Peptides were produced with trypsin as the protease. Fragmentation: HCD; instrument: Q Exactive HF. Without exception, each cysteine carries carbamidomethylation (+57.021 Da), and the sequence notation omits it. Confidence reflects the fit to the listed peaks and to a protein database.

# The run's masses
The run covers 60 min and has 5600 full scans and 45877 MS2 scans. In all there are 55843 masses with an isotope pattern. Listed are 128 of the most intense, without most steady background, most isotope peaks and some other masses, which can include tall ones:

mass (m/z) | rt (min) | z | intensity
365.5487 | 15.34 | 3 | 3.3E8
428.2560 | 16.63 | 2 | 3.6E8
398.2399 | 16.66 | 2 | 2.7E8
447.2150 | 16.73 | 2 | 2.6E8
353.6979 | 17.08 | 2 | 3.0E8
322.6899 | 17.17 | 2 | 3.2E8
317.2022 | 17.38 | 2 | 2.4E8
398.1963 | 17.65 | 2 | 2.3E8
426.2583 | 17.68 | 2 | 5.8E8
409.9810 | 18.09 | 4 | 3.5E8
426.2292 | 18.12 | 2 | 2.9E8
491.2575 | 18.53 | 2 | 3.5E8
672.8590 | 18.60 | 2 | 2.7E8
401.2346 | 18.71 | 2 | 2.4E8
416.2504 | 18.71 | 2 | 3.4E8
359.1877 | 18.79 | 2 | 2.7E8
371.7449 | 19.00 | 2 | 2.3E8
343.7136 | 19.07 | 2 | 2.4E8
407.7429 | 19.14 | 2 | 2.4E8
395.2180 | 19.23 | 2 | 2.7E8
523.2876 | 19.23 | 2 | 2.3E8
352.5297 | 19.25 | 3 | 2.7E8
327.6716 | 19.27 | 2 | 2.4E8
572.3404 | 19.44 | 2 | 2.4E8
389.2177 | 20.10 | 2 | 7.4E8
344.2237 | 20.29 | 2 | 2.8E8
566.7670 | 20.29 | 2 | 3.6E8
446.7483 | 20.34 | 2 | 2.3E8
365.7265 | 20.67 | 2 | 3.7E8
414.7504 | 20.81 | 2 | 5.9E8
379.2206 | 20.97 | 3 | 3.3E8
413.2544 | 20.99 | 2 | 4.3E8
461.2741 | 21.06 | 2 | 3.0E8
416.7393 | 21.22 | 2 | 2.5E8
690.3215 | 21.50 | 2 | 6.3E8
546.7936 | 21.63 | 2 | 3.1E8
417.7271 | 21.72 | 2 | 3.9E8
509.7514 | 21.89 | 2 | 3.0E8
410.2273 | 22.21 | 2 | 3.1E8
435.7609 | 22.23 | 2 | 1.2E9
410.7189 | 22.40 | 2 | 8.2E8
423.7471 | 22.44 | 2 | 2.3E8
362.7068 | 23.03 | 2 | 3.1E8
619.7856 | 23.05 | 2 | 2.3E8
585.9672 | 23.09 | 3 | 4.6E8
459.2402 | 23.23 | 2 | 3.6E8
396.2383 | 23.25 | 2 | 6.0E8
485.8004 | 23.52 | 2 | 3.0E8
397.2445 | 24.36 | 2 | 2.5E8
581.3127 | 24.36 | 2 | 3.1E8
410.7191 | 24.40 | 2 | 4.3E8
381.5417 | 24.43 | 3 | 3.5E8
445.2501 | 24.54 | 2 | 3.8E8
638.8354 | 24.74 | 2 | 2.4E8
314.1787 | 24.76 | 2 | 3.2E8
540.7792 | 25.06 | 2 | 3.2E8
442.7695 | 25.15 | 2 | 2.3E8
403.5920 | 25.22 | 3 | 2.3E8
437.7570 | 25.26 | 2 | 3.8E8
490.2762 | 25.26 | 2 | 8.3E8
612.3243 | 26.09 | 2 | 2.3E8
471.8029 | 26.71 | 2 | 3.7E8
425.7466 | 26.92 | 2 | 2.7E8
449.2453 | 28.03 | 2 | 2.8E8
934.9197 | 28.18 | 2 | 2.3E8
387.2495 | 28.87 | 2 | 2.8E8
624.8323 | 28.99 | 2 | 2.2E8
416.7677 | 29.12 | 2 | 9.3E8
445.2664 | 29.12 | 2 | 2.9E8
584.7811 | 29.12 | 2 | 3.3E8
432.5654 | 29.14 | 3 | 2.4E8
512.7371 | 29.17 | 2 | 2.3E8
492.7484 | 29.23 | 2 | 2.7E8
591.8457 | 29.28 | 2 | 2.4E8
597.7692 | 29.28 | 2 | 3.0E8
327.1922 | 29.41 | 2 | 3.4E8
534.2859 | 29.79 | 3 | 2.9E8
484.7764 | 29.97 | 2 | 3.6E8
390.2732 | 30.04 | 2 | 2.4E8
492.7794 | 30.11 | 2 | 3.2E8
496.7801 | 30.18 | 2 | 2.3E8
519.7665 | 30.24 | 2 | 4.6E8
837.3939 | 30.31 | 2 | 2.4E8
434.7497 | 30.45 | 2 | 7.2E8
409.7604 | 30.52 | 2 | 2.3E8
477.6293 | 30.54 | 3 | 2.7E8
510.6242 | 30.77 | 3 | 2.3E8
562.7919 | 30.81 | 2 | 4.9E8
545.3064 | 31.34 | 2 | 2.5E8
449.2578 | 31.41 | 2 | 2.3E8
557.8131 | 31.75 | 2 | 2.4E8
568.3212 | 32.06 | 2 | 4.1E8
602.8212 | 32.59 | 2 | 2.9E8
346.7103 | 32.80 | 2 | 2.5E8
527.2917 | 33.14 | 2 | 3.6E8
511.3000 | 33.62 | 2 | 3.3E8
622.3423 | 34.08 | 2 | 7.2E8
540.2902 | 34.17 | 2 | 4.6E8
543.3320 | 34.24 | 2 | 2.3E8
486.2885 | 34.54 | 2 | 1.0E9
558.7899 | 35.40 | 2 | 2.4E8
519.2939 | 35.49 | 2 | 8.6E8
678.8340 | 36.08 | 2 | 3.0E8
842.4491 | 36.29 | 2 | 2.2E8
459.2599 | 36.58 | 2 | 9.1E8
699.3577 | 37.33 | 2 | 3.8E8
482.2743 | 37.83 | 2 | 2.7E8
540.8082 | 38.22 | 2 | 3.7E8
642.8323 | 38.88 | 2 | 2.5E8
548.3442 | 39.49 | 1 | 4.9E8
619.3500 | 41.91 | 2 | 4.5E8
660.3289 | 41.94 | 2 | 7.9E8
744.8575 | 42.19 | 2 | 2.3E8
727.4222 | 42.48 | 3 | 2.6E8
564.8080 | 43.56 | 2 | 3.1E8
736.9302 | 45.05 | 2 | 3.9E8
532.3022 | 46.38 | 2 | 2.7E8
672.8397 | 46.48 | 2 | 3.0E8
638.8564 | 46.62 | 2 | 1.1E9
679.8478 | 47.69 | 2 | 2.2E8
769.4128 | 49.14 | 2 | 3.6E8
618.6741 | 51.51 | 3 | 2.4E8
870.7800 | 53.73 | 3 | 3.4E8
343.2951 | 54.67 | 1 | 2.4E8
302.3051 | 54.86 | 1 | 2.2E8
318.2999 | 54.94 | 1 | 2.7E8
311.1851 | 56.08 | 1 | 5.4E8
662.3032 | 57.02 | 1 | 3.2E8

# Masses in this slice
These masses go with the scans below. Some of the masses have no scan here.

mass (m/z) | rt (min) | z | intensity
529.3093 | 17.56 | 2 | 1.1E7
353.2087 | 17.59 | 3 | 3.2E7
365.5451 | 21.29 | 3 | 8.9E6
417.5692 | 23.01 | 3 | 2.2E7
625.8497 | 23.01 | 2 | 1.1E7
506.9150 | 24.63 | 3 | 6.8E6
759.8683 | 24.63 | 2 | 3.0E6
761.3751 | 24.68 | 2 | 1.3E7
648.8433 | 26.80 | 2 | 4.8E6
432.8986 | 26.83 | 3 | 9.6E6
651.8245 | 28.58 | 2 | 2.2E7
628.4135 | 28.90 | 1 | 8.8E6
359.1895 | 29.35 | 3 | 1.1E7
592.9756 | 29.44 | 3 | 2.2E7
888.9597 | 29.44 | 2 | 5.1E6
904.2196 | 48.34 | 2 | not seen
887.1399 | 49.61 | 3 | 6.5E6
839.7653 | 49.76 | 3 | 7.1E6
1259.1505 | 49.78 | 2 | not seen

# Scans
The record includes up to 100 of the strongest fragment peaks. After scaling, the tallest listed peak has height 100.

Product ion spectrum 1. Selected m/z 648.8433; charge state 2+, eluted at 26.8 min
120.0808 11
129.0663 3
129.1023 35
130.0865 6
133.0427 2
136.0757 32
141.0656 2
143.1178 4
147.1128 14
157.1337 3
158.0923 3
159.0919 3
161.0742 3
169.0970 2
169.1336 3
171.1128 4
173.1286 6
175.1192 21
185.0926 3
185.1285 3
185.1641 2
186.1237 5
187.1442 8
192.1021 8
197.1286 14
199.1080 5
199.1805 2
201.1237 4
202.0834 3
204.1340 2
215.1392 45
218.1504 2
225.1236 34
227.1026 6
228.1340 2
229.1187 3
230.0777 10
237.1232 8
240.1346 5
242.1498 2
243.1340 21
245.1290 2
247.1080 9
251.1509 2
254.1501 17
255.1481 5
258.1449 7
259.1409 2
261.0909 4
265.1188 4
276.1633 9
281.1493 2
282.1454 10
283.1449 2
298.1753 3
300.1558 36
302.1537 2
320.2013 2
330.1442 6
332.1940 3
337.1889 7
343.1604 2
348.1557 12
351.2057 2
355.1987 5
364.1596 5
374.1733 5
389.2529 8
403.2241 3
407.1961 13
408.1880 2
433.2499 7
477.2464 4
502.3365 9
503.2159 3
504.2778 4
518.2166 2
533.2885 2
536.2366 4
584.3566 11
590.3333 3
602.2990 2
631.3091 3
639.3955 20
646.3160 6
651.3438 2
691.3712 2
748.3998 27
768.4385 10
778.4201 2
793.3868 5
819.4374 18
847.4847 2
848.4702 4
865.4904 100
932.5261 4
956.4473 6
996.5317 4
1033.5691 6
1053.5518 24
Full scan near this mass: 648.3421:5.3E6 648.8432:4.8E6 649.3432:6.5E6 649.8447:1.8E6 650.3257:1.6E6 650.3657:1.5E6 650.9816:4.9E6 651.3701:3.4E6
Sequence: ELGMPEHLITR as its M+1 isotope
Match confidence: 0.99
Peak identities: y7 = 865.4904 | a2 = 215.1392 | b3 = 300.1558 | b2-H2O = 225.1236 | y9 = 1053.5518 | b2 = 243.1340 | y1 = 175.1192 | y5 = 639.3955 | b3-H2O = 282.1454 | y6 = 768.4385 | y4 = 502.3365 | y3 = 389.2529 | y7++ = 433.2499 | int PE = 227.1026 | int PE-CO = 199.1080 | int PEH = 364.1596 | y7-NH3 = 848.4702 | int PEHL = 477.2464 | int LG-CO = 143.1178 | int LG = 171.1128 | y8 = 996.5317 | int PEHLI = 590.3333 | y1-NH3 = 158.0923 | int HL = 251.1509 | y5++ = 320.2013 | y7-H2O = 847.4847 | int LGM = 302.1537 | y2-NH3 = 259.1409

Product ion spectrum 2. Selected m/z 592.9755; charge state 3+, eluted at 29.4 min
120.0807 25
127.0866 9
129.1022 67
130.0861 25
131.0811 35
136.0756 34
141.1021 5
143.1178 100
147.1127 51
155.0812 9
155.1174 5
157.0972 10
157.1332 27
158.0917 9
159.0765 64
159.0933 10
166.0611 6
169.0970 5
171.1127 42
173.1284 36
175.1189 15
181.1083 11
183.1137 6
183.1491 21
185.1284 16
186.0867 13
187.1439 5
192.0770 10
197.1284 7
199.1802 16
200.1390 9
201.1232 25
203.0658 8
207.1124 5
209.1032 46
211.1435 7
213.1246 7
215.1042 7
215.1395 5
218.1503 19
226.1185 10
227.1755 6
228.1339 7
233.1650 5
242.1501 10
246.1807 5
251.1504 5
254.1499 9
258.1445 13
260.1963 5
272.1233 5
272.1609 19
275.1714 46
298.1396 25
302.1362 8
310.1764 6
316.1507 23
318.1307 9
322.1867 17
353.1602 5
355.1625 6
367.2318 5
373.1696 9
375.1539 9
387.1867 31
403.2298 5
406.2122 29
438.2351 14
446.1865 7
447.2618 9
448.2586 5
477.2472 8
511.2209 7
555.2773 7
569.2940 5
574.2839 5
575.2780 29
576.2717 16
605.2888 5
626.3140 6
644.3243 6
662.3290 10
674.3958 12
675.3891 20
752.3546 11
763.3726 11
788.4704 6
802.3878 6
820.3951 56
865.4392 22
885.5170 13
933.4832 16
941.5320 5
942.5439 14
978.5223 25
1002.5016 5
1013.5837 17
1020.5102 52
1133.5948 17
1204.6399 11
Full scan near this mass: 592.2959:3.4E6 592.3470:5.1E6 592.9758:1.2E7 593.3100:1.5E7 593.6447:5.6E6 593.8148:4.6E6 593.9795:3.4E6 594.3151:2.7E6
Sequence: TGLDSLAVSIGTAHGSYK
Match confidence: 0.99
Peak identities: y1-H2O = 129.1022 | b2 = 159.0765 | y8 = 820.3951 | y10 = 1020.5102 | y1 = 147.1127 | a2 = 131.0811 | Y immonium = 136.0756 | b4 = 387.1867 | int LDS-H2O = 298.1396 | y1-NH3 = 130.0861 | int LDS = 316.1507 | b3 = 272.1609 | y9 = 933.4832 | int AVS = 258.1445 | y7 = 763.3726 | y6 = 662.3290 | int GLDS = 373.1696 | b3-H2O = 254.1499 | y8-H2O = 802.3878 | y2 = 310.1764 | y10-H2O = 1002.5016 | b6-H2O = 569.2940

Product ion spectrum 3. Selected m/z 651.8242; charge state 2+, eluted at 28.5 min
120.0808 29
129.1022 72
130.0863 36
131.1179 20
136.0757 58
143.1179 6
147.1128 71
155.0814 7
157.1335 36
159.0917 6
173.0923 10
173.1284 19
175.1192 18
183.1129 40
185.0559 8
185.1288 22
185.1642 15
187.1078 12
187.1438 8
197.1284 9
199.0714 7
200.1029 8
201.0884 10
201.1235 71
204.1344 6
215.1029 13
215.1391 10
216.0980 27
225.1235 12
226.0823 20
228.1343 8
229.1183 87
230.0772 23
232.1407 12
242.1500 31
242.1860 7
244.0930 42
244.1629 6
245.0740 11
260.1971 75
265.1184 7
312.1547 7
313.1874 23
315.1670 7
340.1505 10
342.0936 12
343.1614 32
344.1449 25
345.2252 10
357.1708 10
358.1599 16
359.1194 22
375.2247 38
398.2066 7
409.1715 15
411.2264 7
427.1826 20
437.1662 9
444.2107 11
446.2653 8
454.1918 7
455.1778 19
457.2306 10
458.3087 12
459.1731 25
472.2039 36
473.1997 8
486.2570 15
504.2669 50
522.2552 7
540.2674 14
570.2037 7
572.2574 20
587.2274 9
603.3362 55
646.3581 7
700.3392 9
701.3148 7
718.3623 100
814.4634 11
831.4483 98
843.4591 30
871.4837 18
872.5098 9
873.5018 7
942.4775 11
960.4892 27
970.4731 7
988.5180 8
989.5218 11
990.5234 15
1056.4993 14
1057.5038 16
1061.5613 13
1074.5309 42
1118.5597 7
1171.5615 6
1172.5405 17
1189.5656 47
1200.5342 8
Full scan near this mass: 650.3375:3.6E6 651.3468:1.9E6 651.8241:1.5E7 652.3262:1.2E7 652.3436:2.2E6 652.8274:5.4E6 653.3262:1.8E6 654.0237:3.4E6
Sequence: LDNELDVEDLK
Match confidence: 0.99
Peak identities: y6 = 718.3623 | y7 = 831.4483 | b2 = 229.1183 | y2 = 260.1971 | y1-H2O = 129.1022 | y1 = 147.1128 | a2 = 201.1235 | y5 = 603.3362 | y4 = 504.2669 | y10 = 1189.5656 | int NE = 244.0930 | y9 = 1074.5309 | y3 = 375.2247 | b4 = 472.2039 | y1-NH3 = 130.0863 | b3 = 343.1614 | int NE-CO = 216.0980 | y8 = 960.4892 | int DVE = 344.1449 | int DVED = 459.1731 | int DN = 230.0772 | int DNE = 359.1194 | int NE-H2O = 226.0823 | b4-NH3 = 455.1778 | y10-NH3 = 1172.5405 | int ELD = 358.1599 | y9-NH3 = 1057.5038 | y4-H2O = 486.2570 | int DV = 215.1029 | int DV-CO = 187.1078 | y8-H2O = 942.4775 | a4 = 444.2107 | int ELD-H2O = 340.1505 | int ELDV = 457.2306 | b4-H2O = 454.1918 | y2-H2O = 242.1860 | a3 = 315.1670

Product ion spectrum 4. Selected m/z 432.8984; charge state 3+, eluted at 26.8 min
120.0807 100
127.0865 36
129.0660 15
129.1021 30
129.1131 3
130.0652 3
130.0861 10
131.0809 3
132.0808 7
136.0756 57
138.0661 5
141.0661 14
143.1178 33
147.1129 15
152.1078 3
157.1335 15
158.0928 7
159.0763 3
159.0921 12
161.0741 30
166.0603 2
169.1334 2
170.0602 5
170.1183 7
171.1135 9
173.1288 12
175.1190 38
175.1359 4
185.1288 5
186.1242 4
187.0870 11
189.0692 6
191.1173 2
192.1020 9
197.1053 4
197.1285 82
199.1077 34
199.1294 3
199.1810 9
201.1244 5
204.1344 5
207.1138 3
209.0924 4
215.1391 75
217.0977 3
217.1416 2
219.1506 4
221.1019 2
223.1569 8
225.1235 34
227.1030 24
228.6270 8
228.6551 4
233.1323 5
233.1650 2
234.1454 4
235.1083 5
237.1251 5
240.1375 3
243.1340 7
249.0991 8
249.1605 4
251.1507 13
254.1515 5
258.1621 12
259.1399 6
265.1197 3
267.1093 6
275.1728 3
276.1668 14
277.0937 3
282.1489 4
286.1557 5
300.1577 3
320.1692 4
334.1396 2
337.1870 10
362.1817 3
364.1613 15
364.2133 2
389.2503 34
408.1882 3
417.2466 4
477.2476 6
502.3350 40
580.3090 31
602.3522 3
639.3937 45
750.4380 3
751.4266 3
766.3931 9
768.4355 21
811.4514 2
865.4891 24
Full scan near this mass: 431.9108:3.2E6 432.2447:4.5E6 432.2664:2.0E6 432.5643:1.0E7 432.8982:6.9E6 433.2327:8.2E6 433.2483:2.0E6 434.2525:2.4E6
Sequence: ELGMPEHLITR as its M+1 isotope
Match confidence: 0.99
Peak identities: a2 = 215.1391 | y5 = 639.3937 | y4 = 502.3350 | y1 = 175.1190 | b2-H2O = 225.1235 | y3 = 389.2503 | y7 = 865.4891 | y6 = 768.4355 | int PEH = 364.1613 | y2 = 276.1668 | b2 = 243.1340 | y1-NH3 = 158.0928 | y2-NH3 = 259.1399 | int PEHL = 477.2476 | y3-H2O++ = 186.1242 | b3 = 300.1577 | R immonium = 129.1131

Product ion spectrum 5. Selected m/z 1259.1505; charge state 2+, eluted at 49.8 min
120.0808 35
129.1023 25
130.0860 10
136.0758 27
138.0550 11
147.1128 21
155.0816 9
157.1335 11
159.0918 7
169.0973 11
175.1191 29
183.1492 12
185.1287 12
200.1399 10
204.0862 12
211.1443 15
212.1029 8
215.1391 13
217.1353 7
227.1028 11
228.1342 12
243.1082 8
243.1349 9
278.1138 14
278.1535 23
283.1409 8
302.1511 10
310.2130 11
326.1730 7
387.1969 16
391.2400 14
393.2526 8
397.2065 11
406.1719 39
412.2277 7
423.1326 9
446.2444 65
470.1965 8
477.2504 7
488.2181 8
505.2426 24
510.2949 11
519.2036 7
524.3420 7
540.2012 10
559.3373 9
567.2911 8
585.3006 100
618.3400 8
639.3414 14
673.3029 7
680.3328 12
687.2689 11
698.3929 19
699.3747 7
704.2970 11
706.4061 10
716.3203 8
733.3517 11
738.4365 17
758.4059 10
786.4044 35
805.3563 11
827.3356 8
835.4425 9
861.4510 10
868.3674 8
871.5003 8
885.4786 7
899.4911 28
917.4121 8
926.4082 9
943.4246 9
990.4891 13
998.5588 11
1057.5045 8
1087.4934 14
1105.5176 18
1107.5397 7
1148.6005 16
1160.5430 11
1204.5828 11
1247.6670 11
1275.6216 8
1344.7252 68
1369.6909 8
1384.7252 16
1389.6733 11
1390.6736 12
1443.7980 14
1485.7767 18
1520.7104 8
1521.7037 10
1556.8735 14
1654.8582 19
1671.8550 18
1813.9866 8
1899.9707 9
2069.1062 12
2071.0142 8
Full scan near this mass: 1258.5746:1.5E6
Sequence: YNQVIDIWTHVNSELSNILMK
Match confidence: 0.90
Peak identities: b3 = 406.1719 | Y immonium = 136.0758 | y1-H2O = 129.1023 | b4 = 505.2426 | y2 = 278.1535 | y1 = 147.1128 | y13 = 1485.7767 | y14 = 1671.8550 | y12 = 1384.7252 | y10 = 1148.6005 | y3 = 391.2400 | b2 = 278.1138 | b6 = 733.3517 | y11 = 1247.6670 | y1-NH3 = 130.0860 | y16 = 1899.9707 | b11 = 1369.6909 | b4-NH3 = 488.2181 | b6-NH3 = 716.3203 | W immonium = 159.0918

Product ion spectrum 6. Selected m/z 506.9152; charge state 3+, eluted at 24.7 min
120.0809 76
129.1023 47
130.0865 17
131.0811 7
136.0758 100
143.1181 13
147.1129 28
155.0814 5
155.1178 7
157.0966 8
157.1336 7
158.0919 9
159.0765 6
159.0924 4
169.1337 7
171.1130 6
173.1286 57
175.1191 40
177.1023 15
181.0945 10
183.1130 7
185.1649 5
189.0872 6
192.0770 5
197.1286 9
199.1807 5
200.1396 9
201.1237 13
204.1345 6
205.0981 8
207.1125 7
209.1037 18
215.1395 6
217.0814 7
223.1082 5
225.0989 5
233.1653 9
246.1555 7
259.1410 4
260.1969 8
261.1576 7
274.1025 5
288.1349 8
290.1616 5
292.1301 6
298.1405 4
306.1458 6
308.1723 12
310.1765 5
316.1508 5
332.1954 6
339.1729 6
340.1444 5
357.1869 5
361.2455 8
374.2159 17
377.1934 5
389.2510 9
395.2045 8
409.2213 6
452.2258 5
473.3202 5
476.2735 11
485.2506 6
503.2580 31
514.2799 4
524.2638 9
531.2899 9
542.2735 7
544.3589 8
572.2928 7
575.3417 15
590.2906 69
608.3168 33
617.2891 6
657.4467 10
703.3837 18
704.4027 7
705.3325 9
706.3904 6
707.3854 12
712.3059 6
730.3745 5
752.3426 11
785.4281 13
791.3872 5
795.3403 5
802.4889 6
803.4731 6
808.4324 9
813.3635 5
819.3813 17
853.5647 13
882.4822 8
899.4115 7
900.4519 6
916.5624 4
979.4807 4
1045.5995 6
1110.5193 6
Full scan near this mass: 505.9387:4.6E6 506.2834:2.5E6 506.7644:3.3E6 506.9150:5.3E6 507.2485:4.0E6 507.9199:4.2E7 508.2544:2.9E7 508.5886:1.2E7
Sequence: TVAHMGDTMVDTLK
Match confidence: 0.99
Peak identities: a2 = 173.1286 | y1-H2O = 129.1023 | y1 = 147.1129 | y1-NH3 = 130.0865 | y5 = 575.3417 | b2 = 201.1237 | y4 = 476.2735 | y3 = 361.2455 | y2 = 260.1969 | b2-H2O = 183.1130 | b7 = 712.3059 | y10 = 1110.5193 | b4 = 409.2213 | y6 = 706.3904 | b8 = 813.3635 | b8-H2O = 795.3403 | y9 = 979.4807

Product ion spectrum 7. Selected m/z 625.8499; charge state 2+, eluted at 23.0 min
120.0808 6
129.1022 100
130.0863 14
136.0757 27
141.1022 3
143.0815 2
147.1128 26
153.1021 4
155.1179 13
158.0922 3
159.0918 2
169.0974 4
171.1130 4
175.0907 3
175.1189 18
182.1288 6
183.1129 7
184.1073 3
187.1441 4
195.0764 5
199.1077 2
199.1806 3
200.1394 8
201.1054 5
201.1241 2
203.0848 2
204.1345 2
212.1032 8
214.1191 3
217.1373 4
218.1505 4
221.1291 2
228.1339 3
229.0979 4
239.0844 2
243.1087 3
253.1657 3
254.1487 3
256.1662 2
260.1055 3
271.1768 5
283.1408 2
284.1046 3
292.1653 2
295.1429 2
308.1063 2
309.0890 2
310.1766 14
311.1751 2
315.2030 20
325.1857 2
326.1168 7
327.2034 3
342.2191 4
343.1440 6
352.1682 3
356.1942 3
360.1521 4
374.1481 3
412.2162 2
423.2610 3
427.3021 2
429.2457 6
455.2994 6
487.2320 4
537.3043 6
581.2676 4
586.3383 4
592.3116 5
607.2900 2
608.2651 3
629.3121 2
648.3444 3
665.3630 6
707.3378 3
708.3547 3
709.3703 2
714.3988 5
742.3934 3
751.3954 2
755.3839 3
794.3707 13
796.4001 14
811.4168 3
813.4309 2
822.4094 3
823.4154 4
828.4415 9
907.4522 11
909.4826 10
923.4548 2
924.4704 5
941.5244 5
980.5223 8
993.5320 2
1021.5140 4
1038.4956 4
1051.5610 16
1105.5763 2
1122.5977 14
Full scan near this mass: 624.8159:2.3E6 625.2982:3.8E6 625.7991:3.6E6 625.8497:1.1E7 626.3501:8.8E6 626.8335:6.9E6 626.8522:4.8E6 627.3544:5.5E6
Sequence: KAAALMQNLYK
Match confidence: 0.99
Peak identities: y1-H2O = 129.1022 | Y immonium = 136.0757 | y1 = 147.1128 | y9 = 1051.5610 | y1-NH3 = 130.0863 | y6 = 796.4001 | y10 = 1122.5977 | y2 = 310.1766 | y7 = 909.4826 | b8 = 828.4415 | b2 = 200.1394 | y8 = 980.5223 | b2-NH3 = 183.1129 | y4 = 537.3043 | b5 = 455.2994 | b2-H2O = 182.1288 | y5 = 665.3630 | b9 = 941.5244 | b3 = 271.1768 | b7 = 714.3988 | int LMQN = 487.2320 | b6 = 586.3383 | y3 = 423.2610 | int MQN = 374.1481 | int AAA = 214.1191 | b3-H2O = 253.1657 | b3-NH3 = 254.1487 | b8-NH3 = 811.4168 | int QNL = 356.1942 | int AAAL = 327.2034 | a5 = 427.3021 | int AAL = 256.1662 | b4-NH3 = 325.1857 | y10-NH3 = 1105.5763 | y2-H2O = 292.1653

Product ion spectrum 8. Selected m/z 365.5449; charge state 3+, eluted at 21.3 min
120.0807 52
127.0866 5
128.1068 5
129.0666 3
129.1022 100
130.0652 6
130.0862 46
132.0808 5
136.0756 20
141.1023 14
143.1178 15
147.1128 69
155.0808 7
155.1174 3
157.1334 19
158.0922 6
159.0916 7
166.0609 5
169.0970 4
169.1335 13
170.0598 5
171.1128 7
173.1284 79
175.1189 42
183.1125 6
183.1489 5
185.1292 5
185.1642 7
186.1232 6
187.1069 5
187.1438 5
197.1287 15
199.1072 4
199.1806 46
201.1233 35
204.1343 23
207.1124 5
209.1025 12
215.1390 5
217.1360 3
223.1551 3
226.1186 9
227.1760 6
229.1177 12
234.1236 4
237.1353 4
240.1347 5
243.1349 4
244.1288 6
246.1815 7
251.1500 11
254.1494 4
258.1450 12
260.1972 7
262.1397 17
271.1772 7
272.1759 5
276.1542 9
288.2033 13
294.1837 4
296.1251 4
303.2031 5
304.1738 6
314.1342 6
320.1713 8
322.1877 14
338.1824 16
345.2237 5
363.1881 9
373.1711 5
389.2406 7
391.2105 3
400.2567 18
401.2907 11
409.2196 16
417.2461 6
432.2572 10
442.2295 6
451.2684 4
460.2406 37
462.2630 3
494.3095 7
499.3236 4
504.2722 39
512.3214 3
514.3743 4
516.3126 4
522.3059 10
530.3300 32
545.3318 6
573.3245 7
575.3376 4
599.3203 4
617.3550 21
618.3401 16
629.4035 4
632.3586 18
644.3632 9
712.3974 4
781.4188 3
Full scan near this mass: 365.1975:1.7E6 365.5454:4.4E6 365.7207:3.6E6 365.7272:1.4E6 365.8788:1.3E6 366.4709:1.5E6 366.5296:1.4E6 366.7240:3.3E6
Sequence: LSLHAIPTDK
Match confidence: 0.99
Peak identities: y1-H2O = 129.1022 | a2 = 173.1284 | y1 = 147.1128 | y1-NH3 = 130.0862 | y4 = 460.2406 | b2 = 201.1233 | y2 = 262.1397 | int SLHA = 409.2196 | int SLH = 338.1824 | int LHA = 322.1877 | b5 = 522.3059 | y3 = 363.1881 | y6 = 644.3632 | int SLH-H2O = 320.1713 | y5 = 573.3245 | a5 = 494.3095 | y4-H2O = 442.2295 | y2-H2O = 244.1288 | b8++ = 417.2461 | b2-H2O = 183.1125 | int PTD = 314.1342 | b4 = 451.2684 | int PTD-H2O = 296.1251 | y7++ = 391.2105 | y7 = 781.4188

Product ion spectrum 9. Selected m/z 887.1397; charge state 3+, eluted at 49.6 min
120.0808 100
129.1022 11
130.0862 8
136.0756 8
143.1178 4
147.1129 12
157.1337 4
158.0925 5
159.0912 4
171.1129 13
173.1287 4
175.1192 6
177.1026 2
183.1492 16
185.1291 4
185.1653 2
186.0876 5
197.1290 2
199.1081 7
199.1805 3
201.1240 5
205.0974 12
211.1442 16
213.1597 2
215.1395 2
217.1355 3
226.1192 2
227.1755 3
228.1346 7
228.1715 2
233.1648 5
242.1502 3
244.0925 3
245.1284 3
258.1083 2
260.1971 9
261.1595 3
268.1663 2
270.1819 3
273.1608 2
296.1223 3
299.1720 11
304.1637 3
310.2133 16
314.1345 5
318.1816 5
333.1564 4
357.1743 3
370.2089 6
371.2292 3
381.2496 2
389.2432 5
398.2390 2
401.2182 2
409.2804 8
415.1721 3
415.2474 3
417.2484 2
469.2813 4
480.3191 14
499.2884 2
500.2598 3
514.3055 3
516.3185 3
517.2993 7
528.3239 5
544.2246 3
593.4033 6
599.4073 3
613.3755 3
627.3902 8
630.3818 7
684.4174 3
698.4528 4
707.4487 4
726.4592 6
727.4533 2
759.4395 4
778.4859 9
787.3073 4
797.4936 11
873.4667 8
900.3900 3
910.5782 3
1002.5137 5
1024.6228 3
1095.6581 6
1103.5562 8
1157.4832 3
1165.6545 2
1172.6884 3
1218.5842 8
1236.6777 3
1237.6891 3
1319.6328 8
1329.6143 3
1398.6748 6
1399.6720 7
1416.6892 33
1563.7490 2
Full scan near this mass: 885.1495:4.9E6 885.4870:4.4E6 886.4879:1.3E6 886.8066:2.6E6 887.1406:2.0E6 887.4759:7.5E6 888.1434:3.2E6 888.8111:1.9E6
Sequence: FGLPIVVAINAFPTDTENELQELK as its M+1 isotope
Match confidence: 0.99
Peak identities: F immonium = 120.0808 | y12 = 1416.6892 | int LP = 211.1442 | int PIV = 310.2133 | int LP-CO = 183.1492 | int PIVVA = 480.3191 | int GL = 171.1129 | y1 = 147.1129 | b2 = 205.0974 | y1-H2O = 129.1022 | b8 = 797.4936 | int AIN = 299.1720 | y2 = 260.1971 | y10 = 1218.5842 | y7 = 873.4667 | int PIVV = 409.2804 | b6 = 627.3902 | y9 = 1103.5562 | y11 = 1319.6328 | y1-NH3 = 130.0862 | int IN = 228.1346 | y4 = 517.2993 | y12-NH3 = 1399.6720 | int PT = 199.1081 | y5 = 630.3818 | int PIVVAI = 593.4033 | y12-H2O = 1398.6748 | int AINA = 370.2089 | b7 = 726.4592 | b11 = 1095.6581 | b3 = 318.1816 | int NA = 186.0876 | int NA-CO = 158.0925 | y3 = 389.2432 | int PTD = 314.1345 | y8 = 1002.5137 | b5 = 528.3239 | int NAF = 333.1564 | int AI = 185.1291 | int GL-CO = 143.1178 | int AI-CO = 157.1337 | y3-H2O = 371.2292 | int LQ = 242.1502 | int FP-CO = 217.1355 | b10 = 1024.6228 | int VVA = 270.1819 | b9 = 910.5782 | int FP = 245.1284 | int PTD-H2O = 296.1223 | int EN = 244.0925 | int PTDTE = 544.2246 | int GLPI = 381.2496 | y4-H2O = 499.2884 | int QE = 258.1083 | int VAIN = 398.2390 | int IV-CO = 185.1653 | int IV = 213.1597 | int GLP = 268.1663 | a2 = 177.1026 | y13 = 1563.7490

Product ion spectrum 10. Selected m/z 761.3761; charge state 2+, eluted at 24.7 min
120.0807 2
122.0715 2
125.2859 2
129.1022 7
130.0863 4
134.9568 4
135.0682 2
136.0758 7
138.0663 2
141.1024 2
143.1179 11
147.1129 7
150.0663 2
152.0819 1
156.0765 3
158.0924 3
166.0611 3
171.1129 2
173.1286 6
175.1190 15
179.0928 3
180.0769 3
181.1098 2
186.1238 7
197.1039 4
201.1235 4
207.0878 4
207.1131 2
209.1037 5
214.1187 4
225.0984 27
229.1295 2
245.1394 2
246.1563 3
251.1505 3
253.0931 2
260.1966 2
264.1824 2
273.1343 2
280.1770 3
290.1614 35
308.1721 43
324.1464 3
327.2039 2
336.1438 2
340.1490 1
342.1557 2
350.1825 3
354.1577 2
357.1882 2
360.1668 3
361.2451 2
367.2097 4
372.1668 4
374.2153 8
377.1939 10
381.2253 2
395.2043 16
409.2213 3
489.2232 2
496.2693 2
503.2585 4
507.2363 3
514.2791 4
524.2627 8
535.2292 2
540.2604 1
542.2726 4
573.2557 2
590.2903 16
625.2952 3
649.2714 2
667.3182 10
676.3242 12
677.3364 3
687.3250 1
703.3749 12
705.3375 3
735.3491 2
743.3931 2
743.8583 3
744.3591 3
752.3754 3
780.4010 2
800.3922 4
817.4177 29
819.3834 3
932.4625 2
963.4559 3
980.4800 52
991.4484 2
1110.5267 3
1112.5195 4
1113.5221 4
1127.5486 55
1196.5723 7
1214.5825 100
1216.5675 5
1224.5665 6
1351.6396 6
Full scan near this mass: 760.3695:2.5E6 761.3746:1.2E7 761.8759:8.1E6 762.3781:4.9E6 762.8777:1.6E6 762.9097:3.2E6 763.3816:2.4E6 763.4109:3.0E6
Sequence: none found

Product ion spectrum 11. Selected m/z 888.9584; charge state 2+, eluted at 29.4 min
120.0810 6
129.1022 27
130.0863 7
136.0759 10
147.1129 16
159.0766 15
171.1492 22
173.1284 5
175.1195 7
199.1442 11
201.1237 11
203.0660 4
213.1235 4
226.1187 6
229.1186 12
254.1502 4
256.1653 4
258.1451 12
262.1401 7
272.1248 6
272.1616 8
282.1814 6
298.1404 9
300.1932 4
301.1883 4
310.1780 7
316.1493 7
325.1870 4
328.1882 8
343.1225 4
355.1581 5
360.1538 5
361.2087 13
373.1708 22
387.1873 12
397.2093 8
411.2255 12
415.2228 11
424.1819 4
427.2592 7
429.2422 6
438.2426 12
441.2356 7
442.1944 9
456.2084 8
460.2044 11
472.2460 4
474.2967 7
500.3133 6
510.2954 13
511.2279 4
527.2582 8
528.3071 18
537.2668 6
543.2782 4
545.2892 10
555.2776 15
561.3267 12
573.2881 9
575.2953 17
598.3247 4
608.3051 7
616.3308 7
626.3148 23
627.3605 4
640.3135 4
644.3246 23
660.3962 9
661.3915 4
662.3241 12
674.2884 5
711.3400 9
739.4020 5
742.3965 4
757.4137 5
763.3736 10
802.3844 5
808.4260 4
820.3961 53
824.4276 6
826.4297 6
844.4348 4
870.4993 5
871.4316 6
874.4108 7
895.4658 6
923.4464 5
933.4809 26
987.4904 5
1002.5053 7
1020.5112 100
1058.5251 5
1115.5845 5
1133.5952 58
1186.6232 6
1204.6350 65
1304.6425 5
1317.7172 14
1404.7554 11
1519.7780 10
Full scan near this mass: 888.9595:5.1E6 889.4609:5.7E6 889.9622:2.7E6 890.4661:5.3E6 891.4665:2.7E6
The same neutral mass as scan 2, in a different charge state and at about the same time. The peaks in common include that scan's b4, y1, y2, y6, y7, y8, y9 and y10.
Sequence: TGLDSLAVSIGTAHGSYK
Match confidence: 0.99
Peak identities: y10 = 1020.5112 | y8 = 820.3961 | y1-H2O = 129.1022 | y9 = 933.4809 | y6-H2O = 644.3246 | int GLDS = 373.1708 | y1 = 147.1129 | b2 = 159.0766 | int AVS = 258.1451 | y6 = 662.3241 | b4 = 387.1873 | Y immonium = 136.0759 | y7 = 763.3736 | y5-H2O = 573.2881 | int LDS-H2O = 298.1404 | y3 = 397.2093 | b5-H2O = 456.2084 | b3 = 272.1616 | y1-NH3 = 130.0863 | y2 = 310.1780 | y10-H2O = 1002.5053 | int LDS = 316.1493 | int VSI-H2O = 282.1814 | b13 = 1186.6232 | b9-H2O = 826.4297 | b8 = 757.4137 | b8-H2O = 739.4020 | y8-H2O = 802.3844 | b12 = 1115.5845 | int VSI = 300.1932 | b9 = 844.4348 | b3-H2O = 254.1502

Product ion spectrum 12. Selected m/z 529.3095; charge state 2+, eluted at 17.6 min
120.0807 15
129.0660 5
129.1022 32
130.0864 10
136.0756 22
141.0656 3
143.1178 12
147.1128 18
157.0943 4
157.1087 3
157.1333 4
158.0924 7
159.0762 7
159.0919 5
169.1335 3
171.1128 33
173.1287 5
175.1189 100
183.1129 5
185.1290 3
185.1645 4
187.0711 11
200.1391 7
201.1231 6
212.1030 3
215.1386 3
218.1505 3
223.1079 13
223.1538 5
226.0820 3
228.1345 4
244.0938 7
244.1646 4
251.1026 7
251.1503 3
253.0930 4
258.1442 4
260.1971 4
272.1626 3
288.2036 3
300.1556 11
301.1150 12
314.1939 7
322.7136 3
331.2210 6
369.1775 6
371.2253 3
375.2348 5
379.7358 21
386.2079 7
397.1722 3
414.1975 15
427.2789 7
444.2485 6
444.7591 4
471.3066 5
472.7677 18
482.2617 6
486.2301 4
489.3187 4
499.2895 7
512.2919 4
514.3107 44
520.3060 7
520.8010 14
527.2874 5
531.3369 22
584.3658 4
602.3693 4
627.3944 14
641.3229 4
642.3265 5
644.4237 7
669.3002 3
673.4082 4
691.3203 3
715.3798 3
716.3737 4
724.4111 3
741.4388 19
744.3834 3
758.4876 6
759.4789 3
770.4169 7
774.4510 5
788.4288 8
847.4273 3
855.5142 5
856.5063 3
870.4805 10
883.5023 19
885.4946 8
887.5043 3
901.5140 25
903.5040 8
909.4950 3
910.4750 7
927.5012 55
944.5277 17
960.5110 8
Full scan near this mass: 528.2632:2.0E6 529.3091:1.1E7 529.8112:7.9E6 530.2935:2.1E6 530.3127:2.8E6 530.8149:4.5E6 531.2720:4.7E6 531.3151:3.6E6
Sequence: IGENISIRR
Match confidence: 0.99
Peak identities: y1 = 175.1189 | y8-NH3 = 927.5012 | y4-NH3 = 514.3107 | b2 = 171.1128 | y4 = 531.3369 | y6++ = 379.7358 | b8 = 883.5023 | y6-NH3 = 741.4388 | y8++ = 472.7677 | y8 = 944.5277 | b4 = 414.1975 | y5-NH3 = 627.3944 | parent-NH3++ = 520.8010 | int GEN = 301.1150 | a2 = 143.1178 | int GE = 187.0711 | b3 = 300.1556 | y7-NH3 = 870.4805 | parent-H2O++ = 520.3060 | int NI-CO = 200.1391 | y5 = 644.4237 | int GE-CO = 159.0762 | a5 = 499.2895 | y3-NH3 = 427.2789 | int EN = 244.0938 | y2-NH3 = 314.1939 | y1-NH3 = 158.0924 | y2 = 331.2210 | int IS = 201.1231 | int IS-H2O = 183.1129 | int IS-CO = 173.1287 | b5 = 527.2874 | int NI = 228.1345 | int EN-H2O = 226.0820 | y5++ = 322.7136 | y6-NH3++ = 371.2253 | y1-H2O = 157.1087 | a3 = 272.1626 | b4-NH3 = 397.1722 | y7 = 887.5043

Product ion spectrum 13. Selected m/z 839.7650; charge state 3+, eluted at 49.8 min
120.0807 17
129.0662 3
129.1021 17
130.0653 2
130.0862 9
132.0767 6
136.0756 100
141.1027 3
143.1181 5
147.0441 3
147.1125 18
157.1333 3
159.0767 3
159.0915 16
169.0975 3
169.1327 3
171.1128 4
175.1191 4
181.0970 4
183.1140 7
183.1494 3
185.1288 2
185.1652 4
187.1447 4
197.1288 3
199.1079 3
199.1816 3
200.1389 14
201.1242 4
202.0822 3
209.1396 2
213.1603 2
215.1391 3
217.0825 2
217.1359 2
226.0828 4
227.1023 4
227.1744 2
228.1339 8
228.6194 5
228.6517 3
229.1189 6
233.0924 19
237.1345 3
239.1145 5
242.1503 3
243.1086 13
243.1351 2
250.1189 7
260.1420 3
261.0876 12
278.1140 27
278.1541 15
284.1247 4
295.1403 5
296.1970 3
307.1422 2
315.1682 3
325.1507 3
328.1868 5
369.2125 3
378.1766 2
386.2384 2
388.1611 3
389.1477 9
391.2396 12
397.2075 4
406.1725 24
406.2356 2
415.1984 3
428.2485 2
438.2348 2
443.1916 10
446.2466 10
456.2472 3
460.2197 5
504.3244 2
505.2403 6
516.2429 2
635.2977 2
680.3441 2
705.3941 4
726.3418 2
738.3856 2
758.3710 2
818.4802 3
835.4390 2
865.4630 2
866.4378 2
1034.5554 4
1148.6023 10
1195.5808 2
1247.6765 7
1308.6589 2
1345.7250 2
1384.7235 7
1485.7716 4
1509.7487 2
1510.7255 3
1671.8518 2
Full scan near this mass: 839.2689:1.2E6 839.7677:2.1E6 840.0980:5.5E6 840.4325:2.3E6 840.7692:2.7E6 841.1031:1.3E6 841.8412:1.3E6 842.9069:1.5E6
Same neutral mass as scan 5, at another charge and at about the same time. Shared peaks include that scan's y1, y2, y3, y10, y11, y12, y13 and y14.
Sequence: YNQVIDIWTHVNSELSNILMK
Match confidence: 0.99
Peak identities: Y immonium = 136.0756 | b2 = 278.1140 | b3 = 406.1725 | y1 = 147.1125 | y1-H2O = 129.1021 | W immonium = 159.0915 | y2 = 278.1541 | int QV-CO = 200.1389 | int NQ = 243.1086 | y3 = 391.2396 | b2-NH3 = 261.0876 | y10 = 1148.6023 | y1-NH3 = 130.0862 | b3-NH3 = 389.1477 | int QV = 228.1339 | a2 = 250.1189 | y12 = 1384.7235 | y11 = 1247.6765 | int LS-H2O = 183.1140 | b4 = 505.2403 | int ID = 229.1189 | int VID = 328.1868 | int TH = 239.1145 | y13 = 1485.7716 | int VI-CO = 185.1652 | y9 = 1034.5554 | int LS = 201.1242 | y6 = 705.3941 | int NS = 202.0822 | int IL-CO = 199.1816 | int QVID = 456.2472 | y7 = 818.4802 | int LSN = 315.1682 | int HV = 237.1345 | b3-H2O = 388.1611 | int EL-CO = 215.1391 | int DIW = 415.1984 | y2-H2O = 260.1420 | int IL = 227.1744 | int HV-CO = 209.1396 | int LSNI = 428.2485 | int DIWT = 516.2429 | int VI = 213.1603 | int EL = 243.1351 | y14 = 1671.8518 | a3 = 378.1766 | int SE = 217.0825 | y4 = 504.3244

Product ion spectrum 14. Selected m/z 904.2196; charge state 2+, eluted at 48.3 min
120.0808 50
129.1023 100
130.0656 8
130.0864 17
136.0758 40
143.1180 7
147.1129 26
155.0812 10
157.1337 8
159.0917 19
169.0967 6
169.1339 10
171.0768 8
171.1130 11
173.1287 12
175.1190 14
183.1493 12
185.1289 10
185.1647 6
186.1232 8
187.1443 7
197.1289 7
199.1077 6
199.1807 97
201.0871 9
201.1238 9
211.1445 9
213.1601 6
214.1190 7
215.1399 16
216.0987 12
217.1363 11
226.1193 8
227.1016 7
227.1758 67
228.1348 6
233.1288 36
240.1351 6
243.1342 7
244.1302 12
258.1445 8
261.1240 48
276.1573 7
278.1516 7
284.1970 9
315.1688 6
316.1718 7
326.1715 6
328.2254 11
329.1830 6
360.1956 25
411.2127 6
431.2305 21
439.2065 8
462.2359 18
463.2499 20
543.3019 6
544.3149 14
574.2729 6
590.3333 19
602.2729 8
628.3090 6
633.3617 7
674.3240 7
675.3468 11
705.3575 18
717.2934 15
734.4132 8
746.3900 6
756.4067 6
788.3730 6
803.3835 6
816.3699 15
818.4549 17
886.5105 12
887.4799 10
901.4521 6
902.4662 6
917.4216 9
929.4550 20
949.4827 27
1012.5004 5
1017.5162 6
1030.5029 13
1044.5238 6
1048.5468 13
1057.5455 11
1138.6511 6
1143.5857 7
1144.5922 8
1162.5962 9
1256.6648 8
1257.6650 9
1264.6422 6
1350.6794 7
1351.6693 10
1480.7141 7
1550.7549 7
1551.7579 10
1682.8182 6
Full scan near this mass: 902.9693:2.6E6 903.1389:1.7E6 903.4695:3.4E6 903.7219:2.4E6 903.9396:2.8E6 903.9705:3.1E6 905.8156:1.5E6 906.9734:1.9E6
Sequence: no confident match
Some peaks fit a peptide that may have been co-isolated: LLTPGFHYDVLKPYVALMAESTNVMLDKWEK/4 at m/z 902.97, with y1 = 147.1129 | b2 = 227.1758 | y2 = 276.1573 | b3 = 328.2254 | y3 = 462.2359 | y4 = 590.3333 | y5 = 705.3575 | y7 = 949.4827 | y8 = 1048.5468 | b10 = 1143.5857 | y9 = 1162.5962 | b11 = 1256.6648 | y11 = 1350.6794 | y13 = 1550.7549

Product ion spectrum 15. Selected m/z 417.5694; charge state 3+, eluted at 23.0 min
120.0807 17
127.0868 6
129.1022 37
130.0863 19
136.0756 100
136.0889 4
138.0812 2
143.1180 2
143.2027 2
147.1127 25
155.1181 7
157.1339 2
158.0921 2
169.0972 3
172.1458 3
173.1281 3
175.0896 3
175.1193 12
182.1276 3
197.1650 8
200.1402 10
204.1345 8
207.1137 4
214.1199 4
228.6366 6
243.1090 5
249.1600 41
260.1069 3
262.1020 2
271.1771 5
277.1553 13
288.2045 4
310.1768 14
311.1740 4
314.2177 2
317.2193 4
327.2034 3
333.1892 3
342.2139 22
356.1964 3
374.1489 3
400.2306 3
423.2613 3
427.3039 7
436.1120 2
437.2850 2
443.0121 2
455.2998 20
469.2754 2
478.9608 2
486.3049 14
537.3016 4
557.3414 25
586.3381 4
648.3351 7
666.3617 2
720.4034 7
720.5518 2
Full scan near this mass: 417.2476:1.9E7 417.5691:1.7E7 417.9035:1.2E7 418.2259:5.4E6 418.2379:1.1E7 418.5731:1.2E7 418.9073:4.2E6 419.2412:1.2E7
Same neutral mass as scan 7, in a different charge state and at about the same time. The peaks in common include that scan's b2, b3, b5, b6, y1, y2, y3 and y4.
Sequence: KAAALMQNLYK
Match confidence: 0.99
Peak identities: Y immonium = 136.0756 | int LY-CO = 249.1600 | y1-H2O = 129.1022 | y1 = 147.1127 | b4 = 342.2139 | b5 = 455.2998 | y1-NH3 = 130.0863 | y2 = 310.1768 | int LY = 277.1553 | b2 = 200.1402 | a5 = 427.3039 | y5-NH3 = 648.3351 | b3-H2O++ = 127.0868 | int QN = 243.1090 | b3 = 271.1771 | int AAA = 214.1199 | y4 = 537.3016 | b6 = 586.3381 | int MQ = 260.1069 | int MQN = 374.1489 | y3 = 423.2613 | a2 = 172.1458 | b2-H2O = 182.1276 | int AAAL = 327.2034 | int QNL = 356.1964 | y5++ = 333.1892 | a4 = 314.2177 | b5-H2O = 437.2850

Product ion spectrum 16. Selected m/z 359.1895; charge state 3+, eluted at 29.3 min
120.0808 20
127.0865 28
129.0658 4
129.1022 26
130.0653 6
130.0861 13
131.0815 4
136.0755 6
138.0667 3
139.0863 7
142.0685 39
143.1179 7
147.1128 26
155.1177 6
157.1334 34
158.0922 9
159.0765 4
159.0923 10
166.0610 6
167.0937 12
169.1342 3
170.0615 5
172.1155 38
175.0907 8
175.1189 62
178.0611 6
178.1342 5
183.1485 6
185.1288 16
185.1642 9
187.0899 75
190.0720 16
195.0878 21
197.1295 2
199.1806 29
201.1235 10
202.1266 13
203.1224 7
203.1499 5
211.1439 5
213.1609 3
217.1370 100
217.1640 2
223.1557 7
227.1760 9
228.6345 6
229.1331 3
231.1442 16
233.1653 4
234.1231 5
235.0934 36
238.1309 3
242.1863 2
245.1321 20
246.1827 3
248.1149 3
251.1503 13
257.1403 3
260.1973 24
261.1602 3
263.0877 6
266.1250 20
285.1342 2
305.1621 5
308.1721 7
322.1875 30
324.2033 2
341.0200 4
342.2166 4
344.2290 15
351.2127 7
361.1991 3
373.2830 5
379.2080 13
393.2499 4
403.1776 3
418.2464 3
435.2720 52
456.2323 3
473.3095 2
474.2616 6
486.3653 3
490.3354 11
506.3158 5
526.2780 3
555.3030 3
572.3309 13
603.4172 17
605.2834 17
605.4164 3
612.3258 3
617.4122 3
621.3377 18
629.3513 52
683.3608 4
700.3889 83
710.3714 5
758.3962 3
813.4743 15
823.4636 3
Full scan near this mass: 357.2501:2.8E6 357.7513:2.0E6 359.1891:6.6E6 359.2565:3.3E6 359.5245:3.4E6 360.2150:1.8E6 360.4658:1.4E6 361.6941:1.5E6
Sequence: MMLAGHLFR
Match confidence: 0.99
Peak identities: y6 = 700.3889 | y1 = 175.1189 | y3 = 435.2720 | y5 = 629.3513 | a2 = 235.0934 | y2 = 322.1875 | F immonium = 120.0808 | int AGH = 266.1250 | y7 = 813.4743 | int LAGH = 379.2080 | y4 = 572.3309 | y1-NH3 = 158.0922 | int GHL = 308.1721 | b2 = 263.0877 | y2-NH3 = 305.1621 | y6-NH3 = 683.3608 | y5-NH3 = 612.3258 | y4-NH3 = 555.3030 | y3-NH3 = 418.2464

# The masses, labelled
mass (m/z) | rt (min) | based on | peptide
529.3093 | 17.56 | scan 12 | IGENISIRR
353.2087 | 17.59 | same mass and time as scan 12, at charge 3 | IGENISIRR
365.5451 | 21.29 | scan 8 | LSLHAIPTDK
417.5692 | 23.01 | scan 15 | KAAALMQNLYK
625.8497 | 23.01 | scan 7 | KAAALMQNLYK
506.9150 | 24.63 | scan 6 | TVAHMGDTMVDTLK
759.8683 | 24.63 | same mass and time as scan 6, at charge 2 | TVAHMGDTMVDTLK
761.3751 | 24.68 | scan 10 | unassigned
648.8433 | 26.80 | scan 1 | ELGMPEHLITR as its M+1 isotope
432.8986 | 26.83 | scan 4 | ELGMPEHLITR as its M+1 isotope
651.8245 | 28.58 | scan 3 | LDNELDVEDLK
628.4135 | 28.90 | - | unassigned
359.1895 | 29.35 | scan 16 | MMLAGHLFR
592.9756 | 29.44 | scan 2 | TGLDSLAVSIGTAHGSYK
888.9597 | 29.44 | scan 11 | TGLDSLAVSIGTAHGSYK
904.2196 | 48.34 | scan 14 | unassigned
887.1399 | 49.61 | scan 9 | FGLPIVVAINAFPTDTENELQELK as its M+1 isotope
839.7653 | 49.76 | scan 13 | YNQVIDIWTHVNSELSNILMK
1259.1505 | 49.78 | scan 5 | YNQVIDIWTHVNSELSNILMK